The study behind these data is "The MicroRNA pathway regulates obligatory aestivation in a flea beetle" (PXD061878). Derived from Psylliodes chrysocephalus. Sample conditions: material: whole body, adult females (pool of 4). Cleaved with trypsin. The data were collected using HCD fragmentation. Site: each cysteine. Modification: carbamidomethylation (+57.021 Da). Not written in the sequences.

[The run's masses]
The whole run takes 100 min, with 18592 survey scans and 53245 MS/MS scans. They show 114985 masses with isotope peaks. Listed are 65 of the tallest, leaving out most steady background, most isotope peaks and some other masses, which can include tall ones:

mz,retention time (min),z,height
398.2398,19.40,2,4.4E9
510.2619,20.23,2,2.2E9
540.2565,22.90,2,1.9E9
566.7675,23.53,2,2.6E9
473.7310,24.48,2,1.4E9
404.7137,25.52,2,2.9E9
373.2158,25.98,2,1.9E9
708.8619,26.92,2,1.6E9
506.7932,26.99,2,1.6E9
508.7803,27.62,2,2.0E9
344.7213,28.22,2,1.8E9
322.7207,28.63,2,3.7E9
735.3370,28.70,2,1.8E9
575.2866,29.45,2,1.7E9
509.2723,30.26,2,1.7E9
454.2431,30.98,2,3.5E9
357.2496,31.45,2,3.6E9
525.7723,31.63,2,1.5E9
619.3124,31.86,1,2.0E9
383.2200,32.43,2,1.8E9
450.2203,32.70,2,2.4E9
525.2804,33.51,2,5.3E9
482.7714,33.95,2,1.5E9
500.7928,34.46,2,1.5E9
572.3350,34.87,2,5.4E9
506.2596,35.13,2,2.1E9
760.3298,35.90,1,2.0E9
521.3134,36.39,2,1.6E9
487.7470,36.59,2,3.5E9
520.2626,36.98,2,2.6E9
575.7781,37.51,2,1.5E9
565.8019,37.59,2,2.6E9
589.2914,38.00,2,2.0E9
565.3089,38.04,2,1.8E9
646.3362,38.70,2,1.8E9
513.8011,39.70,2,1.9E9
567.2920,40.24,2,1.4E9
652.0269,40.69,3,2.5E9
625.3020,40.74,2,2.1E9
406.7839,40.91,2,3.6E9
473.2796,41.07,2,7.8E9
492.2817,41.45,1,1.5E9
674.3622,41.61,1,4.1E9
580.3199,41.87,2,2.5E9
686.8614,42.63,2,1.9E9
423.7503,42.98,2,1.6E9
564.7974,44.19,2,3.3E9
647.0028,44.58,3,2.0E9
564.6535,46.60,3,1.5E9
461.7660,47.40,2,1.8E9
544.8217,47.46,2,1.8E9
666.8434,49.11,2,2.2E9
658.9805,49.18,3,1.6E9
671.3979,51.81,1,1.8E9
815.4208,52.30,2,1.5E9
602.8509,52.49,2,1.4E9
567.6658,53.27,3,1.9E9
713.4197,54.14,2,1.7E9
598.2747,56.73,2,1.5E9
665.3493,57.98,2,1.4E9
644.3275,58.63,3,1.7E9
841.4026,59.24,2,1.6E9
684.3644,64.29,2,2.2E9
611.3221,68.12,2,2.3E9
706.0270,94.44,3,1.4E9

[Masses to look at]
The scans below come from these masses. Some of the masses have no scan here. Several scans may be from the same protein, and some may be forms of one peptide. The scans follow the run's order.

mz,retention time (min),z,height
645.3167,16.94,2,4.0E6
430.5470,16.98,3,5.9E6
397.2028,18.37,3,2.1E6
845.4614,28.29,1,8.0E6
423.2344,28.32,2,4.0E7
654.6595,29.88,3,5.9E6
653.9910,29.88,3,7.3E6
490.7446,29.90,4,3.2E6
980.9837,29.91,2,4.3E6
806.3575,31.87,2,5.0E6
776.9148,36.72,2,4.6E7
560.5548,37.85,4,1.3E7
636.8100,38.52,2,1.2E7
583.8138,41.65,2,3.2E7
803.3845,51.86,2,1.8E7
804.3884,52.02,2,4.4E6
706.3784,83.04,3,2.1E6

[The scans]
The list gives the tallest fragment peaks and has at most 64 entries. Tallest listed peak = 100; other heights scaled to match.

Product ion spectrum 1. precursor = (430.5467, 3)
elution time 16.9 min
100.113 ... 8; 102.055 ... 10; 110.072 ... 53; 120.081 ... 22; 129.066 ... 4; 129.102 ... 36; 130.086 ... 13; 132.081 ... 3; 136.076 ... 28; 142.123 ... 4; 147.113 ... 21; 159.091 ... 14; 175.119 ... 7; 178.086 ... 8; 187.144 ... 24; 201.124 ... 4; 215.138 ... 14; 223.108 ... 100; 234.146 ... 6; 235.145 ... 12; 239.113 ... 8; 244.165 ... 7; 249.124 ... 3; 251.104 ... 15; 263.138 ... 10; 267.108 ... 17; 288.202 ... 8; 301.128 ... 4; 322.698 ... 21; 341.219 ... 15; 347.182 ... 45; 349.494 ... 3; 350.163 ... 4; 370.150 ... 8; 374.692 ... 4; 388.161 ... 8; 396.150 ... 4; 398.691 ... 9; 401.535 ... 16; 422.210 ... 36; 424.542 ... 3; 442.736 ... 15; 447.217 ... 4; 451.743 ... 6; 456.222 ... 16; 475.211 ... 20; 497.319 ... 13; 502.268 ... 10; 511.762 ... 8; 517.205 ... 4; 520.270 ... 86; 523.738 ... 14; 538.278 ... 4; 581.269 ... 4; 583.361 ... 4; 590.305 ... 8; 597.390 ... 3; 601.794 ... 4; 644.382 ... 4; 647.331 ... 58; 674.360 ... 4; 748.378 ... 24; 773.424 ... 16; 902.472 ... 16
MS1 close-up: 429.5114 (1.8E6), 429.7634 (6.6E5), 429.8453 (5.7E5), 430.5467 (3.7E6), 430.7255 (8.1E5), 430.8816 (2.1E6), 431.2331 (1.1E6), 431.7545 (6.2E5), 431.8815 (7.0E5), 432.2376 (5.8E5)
Hits:
1. SYHEEFRPPK | 0.99
Protein: Adenylate kinase (Ak2, A0A9P0CNT8)
Labelled peaks: y(1) 147.113 | y(2) 244.165 | y(3) 341.219 | y(4) 497.319 | y(5) 644.382 | y(5)++ 322.698 | y(6) 773.424 | y(7) 902.472 | y(7)++ 451.743 | y(8)++ 520.270 | y(8)+++ 347.182 | y(9)+++ 401.535 | b(2) 251.104 | b(3) 388.161 | b(4) 517.205 | b(7)++ 475.211 | b(8)++ 523.738 | y(1)-H2O 129.102 | y(1)-NH3 130.086 | y(7)-H2O++ 442.736 | b(3)-H2O 370.150 | a(2) 223.108 | precursor-H2O+++ 424.542 | internal-HE-CO 239.113 | internal-HE 267.108 | internal-YH 301.128 | internal-HEE 396.150 | imm. E 102.055 | imm. H 110.072 | imm. F 120.081 | imm. Y 136.076

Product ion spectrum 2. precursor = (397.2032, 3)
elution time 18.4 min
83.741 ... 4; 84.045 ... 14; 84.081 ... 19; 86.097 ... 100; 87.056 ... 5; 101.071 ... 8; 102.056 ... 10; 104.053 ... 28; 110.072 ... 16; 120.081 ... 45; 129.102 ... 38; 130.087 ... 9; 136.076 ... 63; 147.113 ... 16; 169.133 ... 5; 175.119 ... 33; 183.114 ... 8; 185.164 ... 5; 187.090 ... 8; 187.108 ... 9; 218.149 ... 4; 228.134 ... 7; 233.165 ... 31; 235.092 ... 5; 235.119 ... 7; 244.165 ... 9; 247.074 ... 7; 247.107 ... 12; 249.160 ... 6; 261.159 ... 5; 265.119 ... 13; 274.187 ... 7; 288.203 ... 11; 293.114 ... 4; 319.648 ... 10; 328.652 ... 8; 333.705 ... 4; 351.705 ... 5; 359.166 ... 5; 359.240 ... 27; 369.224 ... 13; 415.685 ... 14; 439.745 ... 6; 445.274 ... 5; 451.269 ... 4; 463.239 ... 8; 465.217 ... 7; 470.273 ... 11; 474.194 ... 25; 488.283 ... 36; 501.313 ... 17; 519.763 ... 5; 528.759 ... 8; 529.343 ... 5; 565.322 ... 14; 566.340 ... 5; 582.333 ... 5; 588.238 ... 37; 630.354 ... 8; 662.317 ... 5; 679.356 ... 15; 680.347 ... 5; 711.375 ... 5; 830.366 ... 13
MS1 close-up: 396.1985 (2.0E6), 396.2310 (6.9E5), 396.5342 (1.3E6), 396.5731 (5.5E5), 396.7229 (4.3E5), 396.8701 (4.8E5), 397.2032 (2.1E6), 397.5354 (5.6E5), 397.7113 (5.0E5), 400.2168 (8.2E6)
Hits:
1. RSDDNIEALR picked at isotope +1 | 0.99
Protein: Adenylate kinase (Ak2, A0A9P0CNT8)
Labelled peaks: y(1) 175.119 | y(2) 288.203 | y(3) 359.240 | y(4) 488.283 | b(3) 359.166 | b(4) 474.194 | b(5) 588.238 | b(7) 830.366 | b(7)++ 415.685 | y(4)-H2O 470.273 | imm. E-H2O 84.045 | imm. L/I 86.097 | imm. N 87.056 | imm. E 102.056

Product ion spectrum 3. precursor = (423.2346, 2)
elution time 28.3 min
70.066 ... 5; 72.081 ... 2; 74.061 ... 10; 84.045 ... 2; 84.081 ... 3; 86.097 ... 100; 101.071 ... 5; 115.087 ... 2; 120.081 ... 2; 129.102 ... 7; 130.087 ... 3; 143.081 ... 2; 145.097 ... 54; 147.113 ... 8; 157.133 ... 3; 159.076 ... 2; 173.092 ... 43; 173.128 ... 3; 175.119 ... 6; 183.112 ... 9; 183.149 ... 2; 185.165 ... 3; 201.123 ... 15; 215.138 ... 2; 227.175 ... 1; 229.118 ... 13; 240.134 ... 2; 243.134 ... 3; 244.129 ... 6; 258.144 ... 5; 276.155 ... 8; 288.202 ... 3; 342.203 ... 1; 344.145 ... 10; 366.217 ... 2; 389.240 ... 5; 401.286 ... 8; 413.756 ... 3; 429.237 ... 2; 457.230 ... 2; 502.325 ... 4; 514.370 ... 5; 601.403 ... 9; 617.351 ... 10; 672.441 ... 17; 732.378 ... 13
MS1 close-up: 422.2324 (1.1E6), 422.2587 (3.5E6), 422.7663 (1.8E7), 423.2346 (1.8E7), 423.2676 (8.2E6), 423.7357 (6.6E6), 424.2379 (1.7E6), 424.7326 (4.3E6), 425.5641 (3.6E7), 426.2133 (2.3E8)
Hits:
1. LDDLLEK | 0.98
Protein: Adenylate kinase (Ak2, A0A9P0CNT8)
Labelled peaks: y(1) 147.113 | y(2) 276.155 | y(3) 389.240 | y(4) 502.325 | y(5) 617.351 | y(6) 732.378 | b(2) 229.118 | b(3) 344.145 | b(4) 457.230 | y(1)-H2O 129.102 | y(1)-NH3 130.087 | y(2)-H2O 258.144 | a(2) 201.123 | a(4) 429.237 | internal-LE-CO 215.138 | internal-LL 227.175 | internal-LE 243.134 | internal-DLL 342.203 | imm. E-H2O 84.045 | imm. K-NH3 84.081 | imm. L/I 86.097
Looks chimeric with: TAASIILR/2 at m/z 422.77, with b(2) 173.092 | y(1) 175.119 | b(3) 244.129 | y(2) 288.202 | y(3) 401.286 | y(4) 514.370 | y(5) 601.403 | y(6) 672.441

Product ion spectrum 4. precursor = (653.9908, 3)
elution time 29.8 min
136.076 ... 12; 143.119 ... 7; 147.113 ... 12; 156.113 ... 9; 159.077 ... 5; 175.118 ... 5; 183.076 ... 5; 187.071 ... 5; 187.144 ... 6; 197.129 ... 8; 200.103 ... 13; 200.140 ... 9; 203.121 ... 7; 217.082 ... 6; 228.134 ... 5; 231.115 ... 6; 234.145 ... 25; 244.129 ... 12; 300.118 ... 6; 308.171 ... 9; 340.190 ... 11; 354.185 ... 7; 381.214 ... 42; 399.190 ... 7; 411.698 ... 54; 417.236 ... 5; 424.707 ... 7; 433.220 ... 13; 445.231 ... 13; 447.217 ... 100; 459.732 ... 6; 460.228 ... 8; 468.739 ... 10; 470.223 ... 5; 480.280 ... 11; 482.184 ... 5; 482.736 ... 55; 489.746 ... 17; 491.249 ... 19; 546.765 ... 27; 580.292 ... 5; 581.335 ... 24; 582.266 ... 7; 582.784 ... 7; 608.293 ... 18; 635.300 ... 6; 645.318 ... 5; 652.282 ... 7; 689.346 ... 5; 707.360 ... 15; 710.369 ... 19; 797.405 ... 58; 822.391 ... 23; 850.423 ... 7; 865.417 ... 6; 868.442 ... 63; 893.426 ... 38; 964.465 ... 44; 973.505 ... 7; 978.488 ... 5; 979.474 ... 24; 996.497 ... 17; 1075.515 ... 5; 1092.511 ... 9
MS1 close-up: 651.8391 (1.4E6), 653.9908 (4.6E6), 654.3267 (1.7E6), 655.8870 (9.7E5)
Hits:
1. GIHHYVDAAQASETVFSK | 0.99
Protein: Adenylate kinase (Ak2, A0A9P0CNT8)
Labelled peaks: y(1) 147.113 | y(2) 234.145 | y(3) 381.214 | y(4) 480.280 | y(5) 581.335 | y(6) 710.369 | y(7) 797.405 | y(8) 868.442 | y(9) 996.497 | b(3) 308.171 | b(4) 445.231 | b(5) 608.293 | b(6) 707.360 | b(6)++ 354.185 | b(7) 822.391 | b(7)++ 411.698 | b(8) 893.426 | b(8)++ 447.217 | b(9) 964.465 | b(9)++ 482.736 | b(10)++ 546.765 | y(8)-H2O 850.423 | y(9)-H2O 978.488 | y(9)-NH3 979.474 | y(9)-H2O++ 489.746 | b(6)-H2O 689.346 | a(2) 143.119 | a(4) 417.236 | internal-AS 159.077 | internal-DA 187.071 | internal-AQ 200.103 | internal-SE 217.082 | imm. Y 136.076

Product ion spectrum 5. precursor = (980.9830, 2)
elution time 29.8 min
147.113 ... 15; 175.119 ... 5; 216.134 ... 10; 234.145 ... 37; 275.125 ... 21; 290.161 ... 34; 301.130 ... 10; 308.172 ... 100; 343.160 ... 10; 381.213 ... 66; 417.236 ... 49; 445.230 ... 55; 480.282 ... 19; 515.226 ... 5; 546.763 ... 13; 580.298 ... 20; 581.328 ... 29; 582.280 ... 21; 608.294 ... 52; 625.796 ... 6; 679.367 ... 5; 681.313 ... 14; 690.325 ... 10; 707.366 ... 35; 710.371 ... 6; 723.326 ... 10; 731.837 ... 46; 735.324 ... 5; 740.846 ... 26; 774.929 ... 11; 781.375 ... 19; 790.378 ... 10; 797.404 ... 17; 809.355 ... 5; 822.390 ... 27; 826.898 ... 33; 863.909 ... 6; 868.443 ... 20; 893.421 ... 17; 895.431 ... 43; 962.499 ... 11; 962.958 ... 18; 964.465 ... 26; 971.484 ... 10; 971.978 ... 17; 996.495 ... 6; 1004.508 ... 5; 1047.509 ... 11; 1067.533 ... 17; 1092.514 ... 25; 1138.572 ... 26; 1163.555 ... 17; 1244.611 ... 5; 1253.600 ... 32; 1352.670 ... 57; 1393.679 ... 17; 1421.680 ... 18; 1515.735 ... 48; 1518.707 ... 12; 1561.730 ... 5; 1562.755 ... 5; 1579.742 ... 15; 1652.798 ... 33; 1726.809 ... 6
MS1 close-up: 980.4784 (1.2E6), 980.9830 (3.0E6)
Hits:
1. GIHHYVDAAQASETVFSK picked at isotope +1 | 0.99
Protein: Adenylate kinase (Ak2, A0A9P0CNT8)
Labelled peaks: y(1) 147.113 | y(2) 234.145 | y(3) 381.213 | y(4) 480.282 | y(5) 581.328 | y(6) 710.371 | y(7) 797.404 | y(8) 868.443 | y(9) 996.495 | y(10) 1067.533 | y(11) 1138.572 | y(12) 1253.600 | y(13) 1352.670 | y(14) 1515.735 | y(15) 1652.798 | y(15)++ 826.898 | y(16)++ 895.431 | b(3) 308.172 | b(4) 445.230 | b(5) 608.294 | b(6) 707.366 | b(7) 822.390 | b(8) 893.421 | b(9) 964.465 | b(10) 1092.514 | b(10)++ 546.763 | b(11) 1163.555 | b(11)++ 582.280 | b(12)++ 625.796 | b(13)++ 690.325 | b(14)++ 740.846 | b(15) 1579.742 | b(15)++ 790.378 | b(16) 1726.809 | b(16)++ 863.909 | y(2)-H2O 216.134 | b(3)-H2O 290.161 | b(13)-H2O++ 681.313 | b(14)-H2O++ 731.837 | b(15)-H2O 1561.730 | b(15)-H2O++ 781.375 | a(4) 417.236 | a(5) 580.298 | a(6) 679.367 | precursor-H2O++ 971.484 | precursor-NH3++ 971.978 | internal-HH 275.125 | internal-HY 301.130 | internal-HYVD 515.226

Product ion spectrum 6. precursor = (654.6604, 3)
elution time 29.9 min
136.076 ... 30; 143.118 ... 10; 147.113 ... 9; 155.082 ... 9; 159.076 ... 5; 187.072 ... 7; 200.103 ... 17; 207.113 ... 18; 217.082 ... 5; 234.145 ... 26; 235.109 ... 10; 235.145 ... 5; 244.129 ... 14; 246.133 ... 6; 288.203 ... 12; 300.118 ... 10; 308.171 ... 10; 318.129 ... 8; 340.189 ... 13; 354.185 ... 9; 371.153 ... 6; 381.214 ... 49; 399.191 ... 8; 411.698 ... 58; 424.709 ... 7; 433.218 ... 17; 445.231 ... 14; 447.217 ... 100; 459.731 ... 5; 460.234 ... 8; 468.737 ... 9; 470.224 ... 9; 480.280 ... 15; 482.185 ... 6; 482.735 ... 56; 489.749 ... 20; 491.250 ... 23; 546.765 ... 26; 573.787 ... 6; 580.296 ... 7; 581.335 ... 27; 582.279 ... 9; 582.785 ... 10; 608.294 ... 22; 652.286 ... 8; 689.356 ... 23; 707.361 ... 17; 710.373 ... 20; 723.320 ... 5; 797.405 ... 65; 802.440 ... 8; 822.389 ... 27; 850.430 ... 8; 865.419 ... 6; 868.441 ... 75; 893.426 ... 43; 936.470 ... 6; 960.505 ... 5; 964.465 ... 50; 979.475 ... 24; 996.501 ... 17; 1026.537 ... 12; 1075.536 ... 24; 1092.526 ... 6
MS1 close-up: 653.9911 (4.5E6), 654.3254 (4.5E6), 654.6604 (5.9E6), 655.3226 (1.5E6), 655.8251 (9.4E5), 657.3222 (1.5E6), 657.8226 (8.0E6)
Hits:
1. GIHHYVDAAQASETVFSK picked at isotope +2 | 0.99
Protein: Adenylate kinase (Ak2, A0A9P0CNT8)
Labelled peaks: y(1) 147.113 | y(2) 234.145 | y(3) 381.214 | y(4) 480.280 | y(5) 581.335 | y(6) 710.373 | y(7) 797.405 | y(8) 868.441 | y(9) 996.501 | b(3) 308.171 | b(4) 445.231 | b(5) 608.294 | b(6) 707.361 | b(6)++ 354.185 | b(7) 822.389 | b(7)++ 411.698 | b(8) 893.426 | b(8)++ 447.217 | b(9) 964.465 | b(9)++ 482.735 | b(10) 1092.526 | b(10)++ 546.765 | b(11)++ 582.279 | y(8)-H2O 850.430 | y(9)-NH3 979.475 | y(9)-H2O++ 489.749 | b(6)-H2O 689.356 | a(2) 143.118 | a(5) 580.296 | a(9) 936.470 | internal-AS 159.076 | internal-DA 187.072 | internal-AQ 200.103 | internal-FS-CO 207.113 | internal-SE 217.082 | internal-FS 235.109 | internal-SET-H2O 300.118 | internal-SET 318.129 | imm. Y 136.076 | b(11)++ iso1 582.785

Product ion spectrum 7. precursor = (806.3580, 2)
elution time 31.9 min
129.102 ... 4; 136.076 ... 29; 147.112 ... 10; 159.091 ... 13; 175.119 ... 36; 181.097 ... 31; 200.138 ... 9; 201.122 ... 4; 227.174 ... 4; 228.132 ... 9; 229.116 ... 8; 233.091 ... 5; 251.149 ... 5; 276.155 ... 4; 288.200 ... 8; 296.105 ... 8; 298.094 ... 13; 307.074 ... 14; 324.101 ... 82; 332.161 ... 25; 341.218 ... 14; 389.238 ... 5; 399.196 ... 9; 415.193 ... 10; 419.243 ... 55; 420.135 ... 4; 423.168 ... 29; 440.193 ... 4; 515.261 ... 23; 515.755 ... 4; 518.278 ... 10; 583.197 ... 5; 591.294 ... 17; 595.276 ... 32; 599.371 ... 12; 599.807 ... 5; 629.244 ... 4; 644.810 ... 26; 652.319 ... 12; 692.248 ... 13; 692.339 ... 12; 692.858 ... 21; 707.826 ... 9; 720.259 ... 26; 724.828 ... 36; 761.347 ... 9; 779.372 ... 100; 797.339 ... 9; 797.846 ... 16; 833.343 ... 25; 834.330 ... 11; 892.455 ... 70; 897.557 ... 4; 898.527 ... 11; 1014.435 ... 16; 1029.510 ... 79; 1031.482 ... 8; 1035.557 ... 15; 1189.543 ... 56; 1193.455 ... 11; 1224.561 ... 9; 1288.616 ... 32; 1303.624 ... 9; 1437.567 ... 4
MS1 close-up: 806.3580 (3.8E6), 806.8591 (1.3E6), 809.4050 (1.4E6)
Hits:
1. YCVCHLSTGDMLR | 0.99
Protein: Adenylate kinase (Ak2, A0A9P0CNT8)
Labelled peaks: y(1) 175.119 | y(2) 288.200 | y(3) 419.243 | y(5) 591.294 | y(6) 692.339 | y(7) 779.372 | y(8) 892.455 | y(9) 1029.510 | y(9)++ 515.261 | y(10) 1189.543 | y(10)++ 595.276 | y(11) 1288.616 | y(11)++ 644.810 | y(12)++ 724.828 | b(2) 324.101 | b(3) 423.168 | b(4) 583.197 | b(5) 720.259 | b(6) 833.343 | a(2) 296.105 | precursor-NH3++ 797.846 | internal-LS 201.122 | internal-HL 251.149 | internal-CVC 420.135 | imm. Y 136.076

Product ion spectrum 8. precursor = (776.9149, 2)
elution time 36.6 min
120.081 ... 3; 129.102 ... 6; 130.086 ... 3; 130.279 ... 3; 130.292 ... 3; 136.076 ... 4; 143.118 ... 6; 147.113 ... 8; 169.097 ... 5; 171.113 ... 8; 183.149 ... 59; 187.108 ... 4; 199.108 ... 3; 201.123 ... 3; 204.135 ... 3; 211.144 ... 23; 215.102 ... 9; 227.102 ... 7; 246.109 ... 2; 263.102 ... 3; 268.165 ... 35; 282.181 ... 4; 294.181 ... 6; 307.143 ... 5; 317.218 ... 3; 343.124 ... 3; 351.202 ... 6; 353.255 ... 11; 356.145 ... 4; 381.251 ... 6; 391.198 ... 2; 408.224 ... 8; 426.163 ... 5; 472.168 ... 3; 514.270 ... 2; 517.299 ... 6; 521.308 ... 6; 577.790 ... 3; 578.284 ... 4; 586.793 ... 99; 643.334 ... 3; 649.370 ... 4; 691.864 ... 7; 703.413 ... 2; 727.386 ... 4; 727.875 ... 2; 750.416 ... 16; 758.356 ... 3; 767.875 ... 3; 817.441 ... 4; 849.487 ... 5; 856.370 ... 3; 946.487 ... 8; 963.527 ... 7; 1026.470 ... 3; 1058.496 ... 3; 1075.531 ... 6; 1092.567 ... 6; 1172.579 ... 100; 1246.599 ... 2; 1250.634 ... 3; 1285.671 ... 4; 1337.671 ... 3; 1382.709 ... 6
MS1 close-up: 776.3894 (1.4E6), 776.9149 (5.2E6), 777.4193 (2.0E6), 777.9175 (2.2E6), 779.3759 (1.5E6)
Hits:
1. VAPIPEENSVAEGIK | 0.99
Protein: Adenylate kinase (Ak2, A0A9P0CNT8)
Labelled peaks: y(1) 147.113 | y(3) 317.218 | y(5) 517.299 | y(8) 817.441 | y(9) 946.487 | y(10) 1075.531 | y(11) 1172.579 | y(11)++ 586.793 | y(12) 1285.671 | y(12)++ 643.334 | y(13) 1382.709 | y(13)++ 691.864 | y(14)++ 727.386 | b(2) 171.113 | b(3) 268.165 | b(4) 381.251 | y(1)-H2O 129.102 | y(1)-NH3 130.086 | y(10)-NH3 1058.496 | y(11)-H2O++ 577.790 | y(11)-NH3++ 578.284 | a(2) 143.118 | a(4) 353.255 | internal-AP 169.097 | internal-PI-CO 183.149 | internal-SV 187.108 | internal-PE-CO 199.108 | internal-PI 211.144 | internal-PE 227.102 | internal-API 282.181 | internal-PEE 356.145

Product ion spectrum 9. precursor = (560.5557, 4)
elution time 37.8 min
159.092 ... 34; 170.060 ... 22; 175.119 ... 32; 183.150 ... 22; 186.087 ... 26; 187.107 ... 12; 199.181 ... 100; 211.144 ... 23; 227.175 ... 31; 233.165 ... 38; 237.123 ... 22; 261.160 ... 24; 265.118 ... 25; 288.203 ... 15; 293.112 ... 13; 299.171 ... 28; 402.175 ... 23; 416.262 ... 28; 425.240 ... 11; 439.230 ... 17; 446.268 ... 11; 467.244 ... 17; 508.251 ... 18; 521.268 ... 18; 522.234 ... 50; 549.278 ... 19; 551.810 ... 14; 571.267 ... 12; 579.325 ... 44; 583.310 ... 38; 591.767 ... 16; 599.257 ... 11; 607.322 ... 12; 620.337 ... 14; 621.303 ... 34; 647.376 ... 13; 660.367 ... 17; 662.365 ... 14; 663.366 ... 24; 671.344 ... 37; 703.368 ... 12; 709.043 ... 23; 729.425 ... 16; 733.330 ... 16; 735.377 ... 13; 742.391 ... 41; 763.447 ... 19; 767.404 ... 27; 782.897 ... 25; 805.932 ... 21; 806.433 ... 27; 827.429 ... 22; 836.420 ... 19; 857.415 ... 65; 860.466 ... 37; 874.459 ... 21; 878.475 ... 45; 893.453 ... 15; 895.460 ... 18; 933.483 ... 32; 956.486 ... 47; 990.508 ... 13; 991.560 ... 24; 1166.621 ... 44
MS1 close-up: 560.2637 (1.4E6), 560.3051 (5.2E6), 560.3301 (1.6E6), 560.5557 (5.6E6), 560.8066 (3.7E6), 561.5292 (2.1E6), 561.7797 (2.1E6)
Hits:
1. LLTYHSQTKPLVDYYQIR picked at isotope +1 | 0.99
Protein: Adenylate kinase (Ak2, A0A9P0CNT8)
Labelled peaks: y(1) 175.119 | y(2) 288.203 | y(3) 416.262 | y(4) 579.325 | y(5) 742.391 | y(6) 857.415 | y(7) 956.486 | y(9) 1166.621 | y(13)++ 805.932 | y(14)++ 874.459 | y(14)+++ 583.310 | y(16)+++ 671.344 | y(17)+++ 709.043 | b(2) 227.175 | a(2) 199.181 | internal-TYH 402.175 | internal-PLVD 425.240 | y(13)++ iso1 806.433

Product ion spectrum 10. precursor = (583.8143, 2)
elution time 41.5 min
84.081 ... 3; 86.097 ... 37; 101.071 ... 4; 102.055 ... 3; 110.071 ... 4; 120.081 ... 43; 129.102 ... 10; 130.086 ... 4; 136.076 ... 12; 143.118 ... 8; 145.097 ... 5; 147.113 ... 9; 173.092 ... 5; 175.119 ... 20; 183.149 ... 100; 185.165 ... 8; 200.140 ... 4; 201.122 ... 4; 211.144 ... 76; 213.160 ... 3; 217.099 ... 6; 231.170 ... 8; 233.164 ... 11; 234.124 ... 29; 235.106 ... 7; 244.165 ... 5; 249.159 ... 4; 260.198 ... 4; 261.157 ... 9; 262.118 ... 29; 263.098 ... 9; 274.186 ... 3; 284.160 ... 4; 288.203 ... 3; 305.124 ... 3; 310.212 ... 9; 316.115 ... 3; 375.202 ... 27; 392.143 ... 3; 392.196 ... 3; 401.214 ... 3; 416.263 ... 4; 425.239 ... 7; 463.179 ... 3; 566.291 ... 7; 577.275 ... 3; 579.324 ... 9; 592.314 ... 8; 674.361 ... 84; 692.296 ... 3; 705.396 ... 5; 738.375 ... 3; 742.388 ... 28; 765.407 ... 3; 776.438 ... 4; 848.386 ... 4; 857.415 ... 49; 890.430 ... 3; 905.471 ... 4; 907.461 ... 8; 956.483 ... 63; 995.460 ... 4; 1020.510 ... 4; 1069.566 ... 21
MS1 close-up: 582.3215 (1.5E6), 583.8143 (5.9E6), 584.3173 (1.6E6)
Hits:
1. PLVDYYQIR | 0.99
Protein: Adenylate kinase (Ak2, A0A9P0CNT8)
Labelled peaks: y(1) 175.119 | y(2) 288.203 | y(3) 416.263 | y(4) 579.324 | y(5) 742.388 | y(6) 857.415 | y(7) 956.483 | y(8) 1069.566 | b(2) 211.144 | b(3) 310.212 | b(4) 425.239 | a(2) 183.149 | internal-LV-CO 185.165 | internal-LV 213.160 | imm. L/I 86.097 | imm. Q 101.071 | imm. Y 136.076

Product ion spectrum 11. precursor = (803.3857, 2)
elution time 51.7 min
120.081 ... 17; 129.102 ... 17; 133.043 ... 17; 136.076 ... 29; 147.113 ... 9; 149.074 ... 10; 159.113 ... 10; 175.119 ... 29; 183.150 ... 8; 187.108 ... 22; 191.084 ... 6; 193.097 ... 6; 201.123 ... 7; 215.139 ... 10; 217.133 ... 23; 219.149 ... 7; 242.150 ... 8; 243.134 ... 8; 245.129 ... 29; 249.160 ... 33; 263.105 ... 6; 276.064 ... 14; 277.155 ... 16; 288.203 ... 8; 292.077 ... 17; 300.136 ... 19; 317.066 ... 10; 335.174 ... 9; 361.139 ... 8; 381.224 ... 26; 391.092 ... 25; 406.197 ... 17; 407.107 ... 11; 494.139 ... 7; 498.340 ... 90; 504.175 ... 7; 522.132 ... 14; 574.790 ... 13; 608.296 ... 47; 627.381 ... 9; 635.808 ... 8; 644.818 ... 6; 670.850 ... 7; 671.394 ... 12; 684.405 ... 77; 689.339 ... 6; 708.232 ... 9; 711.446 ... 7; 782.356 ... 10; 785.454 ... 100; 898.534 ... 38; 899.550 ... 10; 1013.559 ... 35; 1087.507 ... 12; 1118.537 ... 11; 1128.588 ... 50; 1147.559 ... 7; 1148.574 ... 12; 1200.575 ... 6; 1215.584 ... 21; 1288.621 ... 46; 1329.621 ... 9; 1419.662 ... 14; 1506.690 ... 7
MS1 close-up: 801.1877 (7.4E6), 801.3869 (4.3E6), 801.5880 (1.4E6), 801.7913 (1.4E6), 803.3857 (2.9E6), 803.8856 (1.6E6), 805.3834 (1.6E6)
Hits:
1. VSMCDDLTGEPLIR | 0.99
Protein: Adenylate kinase (Ak2, A0A9P0CNT8)
Labelled peaks: y(1) 175.119 | y(2) 288.203 | y(4) 498.340 | y(5) 627.381 | y(6) 684.405 | y(7) 785.454 | y(8) 898.534 | y(9) 1013.559 | y(10) 1128.588 | y(11) 1288.621 | y(11)++ 644.818 | y(12) 1419.662 | y(13) 1506.690 | b(2) 187.108 | b(6) 708.232 | y(11)-H2O++ 635.808 | b(3)-H2O 300.136 | a(2) 159.113 | internal-LT 215.139 | internal-CD 276.064 | internal-MC 292.077 | internal-CDD 391.092 | internal-MCD 407.107 | internal-SMCD 494.139 | internal-CDDL 504.175 | internal-MCDD 522.132 | imm. C(cam) 133.043

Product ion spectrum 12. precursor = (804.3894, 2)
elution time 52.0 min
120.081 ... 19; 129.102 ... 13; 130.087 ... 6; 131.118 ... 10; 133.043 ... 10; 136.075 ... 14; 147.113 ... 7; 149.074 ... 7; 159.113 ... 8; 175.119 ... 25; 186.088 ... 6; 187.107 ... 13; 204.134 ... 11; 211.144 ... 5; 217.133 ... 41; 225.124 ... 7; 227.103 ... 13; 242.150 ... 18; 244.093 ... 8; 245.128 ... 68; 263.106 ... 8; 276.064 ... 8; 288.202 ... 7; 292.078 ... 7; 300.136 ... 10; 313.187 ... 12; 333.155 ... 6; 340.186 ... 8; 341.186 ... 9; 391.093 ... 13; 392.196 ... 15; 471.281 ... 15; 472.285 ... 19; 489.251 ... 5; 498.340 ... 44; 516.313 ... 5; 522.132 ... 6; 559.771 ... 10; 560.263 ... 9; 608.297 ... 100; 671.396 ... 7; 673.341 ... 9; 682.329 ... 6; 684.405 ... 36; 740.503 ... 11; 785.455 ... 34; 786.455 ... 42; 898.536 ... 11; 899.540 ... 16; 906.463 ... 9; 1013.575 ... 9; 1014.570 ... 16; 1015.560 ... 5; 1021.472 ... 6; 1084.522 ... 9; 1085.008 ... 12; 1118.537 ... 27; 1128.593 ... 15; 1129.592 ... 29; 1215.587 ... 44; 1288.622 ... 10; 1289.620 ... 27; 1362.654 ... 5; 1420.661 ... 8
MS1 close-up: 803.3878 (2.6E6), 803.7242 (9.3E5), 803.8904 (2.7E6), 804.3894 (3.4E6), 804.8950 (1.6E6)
Hits:
1. VSMCDDLTGEPLIR picked at isotope +2 | 0.99
Protein: Adenylate kinase (Ak2, A0A9P0CNT8)
Labelled peaks: y(1) 175.119 | y(2) 288.202 | y(4) 498.340 | y(6) 684.405 | y(7) 785.455 | y(8) 898.536 | y(10) 1128.593 | y(11) 1288.622 | b(2) 187.107 | b(3)-H2O 300.136 | a(2) 159.113 | internal-EPL 340.186 | internal-CDD 391.093 | internal-MCDD 522.132 | imm. C(cam) 133.043 | y(7) iso1 786.455 | y(8) iso1 899.540 | y(10) iso1 1129.592 | y(11) iso1 1289.620

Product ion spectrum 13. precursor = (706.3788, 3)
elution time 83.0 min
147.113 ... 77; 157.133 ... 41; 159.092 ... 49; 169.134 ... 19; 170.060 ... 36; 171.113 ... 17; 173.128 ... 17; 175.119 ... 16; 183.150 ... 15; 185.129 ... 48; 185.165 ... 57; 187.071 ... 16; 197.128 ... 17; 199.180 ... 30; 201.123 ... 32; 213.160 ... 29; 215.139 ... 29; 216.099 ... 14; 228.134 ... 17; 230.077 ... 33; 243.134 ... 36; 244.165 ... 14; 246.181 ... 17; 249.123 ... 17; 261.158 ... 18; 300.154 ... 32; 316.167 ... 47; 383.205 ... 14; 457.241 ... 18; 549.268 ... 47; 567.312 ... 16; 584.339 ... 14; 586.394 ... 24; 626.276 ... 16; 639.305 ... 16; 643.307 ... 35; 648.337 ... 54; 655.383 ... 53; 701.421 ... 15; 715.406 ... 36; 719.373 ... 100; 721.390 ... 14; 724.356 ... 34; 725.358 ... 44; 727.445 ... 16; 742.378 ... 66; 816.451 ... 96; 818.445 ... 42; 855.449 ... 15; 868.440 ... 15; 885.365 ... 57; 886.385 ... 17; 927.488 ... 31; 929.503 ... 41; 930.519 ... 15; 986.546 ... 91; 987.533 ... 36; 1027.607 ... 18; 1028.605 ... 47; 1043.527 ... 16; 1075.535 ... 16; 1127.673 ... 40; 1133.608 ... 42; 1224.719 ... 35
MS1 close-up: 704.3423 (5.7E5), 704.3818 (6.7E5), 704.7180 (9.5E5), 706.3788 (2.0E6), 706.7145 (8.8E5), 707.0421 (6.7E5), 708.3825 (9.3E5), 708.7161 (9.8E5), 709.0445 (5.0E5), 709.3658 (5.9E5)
Hits:
1. NTQLDAVIEFGIDDNLLVK | 0.99
Protein: Adenylate kinase (Ak2, A0A9P0CNT8)
Labelled peaks: y(1) 147.113 | y(2) 246.181 | y(5) 586.394 | y(6) 701.421 | y(7) 816.451 | y(9) 986.546 | y(10) 1133.608 | y(10)++ 567.312 | b(2) 216.099 | b(4) 457.241 | b(6) 643.307 | b(7) 742.378 | b(8) 855.449 | b(6)-NH3 626.276 | b(7)-H2O 724.356 | b(7)-NH3 725.358 | a(3) 316.167 | internal-LDA 300.154

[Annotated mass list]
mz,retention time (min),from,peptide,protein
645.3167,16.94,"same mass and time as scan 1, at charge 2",SYHEEFRPPK,Ak2
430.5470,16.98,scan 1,SYHEEFRPPK,Ak2
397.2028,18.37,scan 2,RSDDNIEALR picked at isotope +1,Ak2
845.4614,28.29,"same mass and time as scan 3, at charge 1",LDDLLEK,Ak2
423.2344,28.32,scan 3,LDDLLEK,Ak2
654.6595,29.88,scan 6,GIHHYVDAAQASETVFSK picked at isotope +2,Ak2
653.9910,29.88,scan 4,GIHHYVDAAQASETVFSK,Ak2
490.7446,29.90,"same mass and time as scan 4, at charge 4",GIHHYVDAAQASETVFSK,Ak2
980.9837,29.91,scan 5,GIHHYVDAAQASETVFSK picked at isotope +1,Ak2
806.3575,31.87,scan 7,YCVCHLSTGDMLR,Ak2
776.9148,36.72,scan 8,VAPIPEENSVAEGIK,Ak2
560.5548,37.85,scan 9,LLTYHSQTKPLVDYYQIR picked at isotope +1,Ak2
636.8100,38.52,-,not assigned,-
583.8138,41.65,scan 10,PLVDYYQIR,Ak2
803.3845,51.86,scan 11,VSMCDDLTGEPLIR,Ak2
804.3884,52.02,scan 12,VSMCDDLTGEPLIR picked at isotope +2,Ak2
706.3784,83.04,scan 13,NTQLDAVIEFGIDDNLLVK,Ak2

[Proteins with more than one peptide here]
- Scans 1, 2, 3, 4, 5, 6, 7, 8, 9, 10, 11, 12 and 13: 10 peptides of Adenylate kinase (Ak2, A0A9P0CNT8). These scans cover residues 9-23, 45-57, 117-123, 125-143, 157-190 and 193-228 of its 244 residues.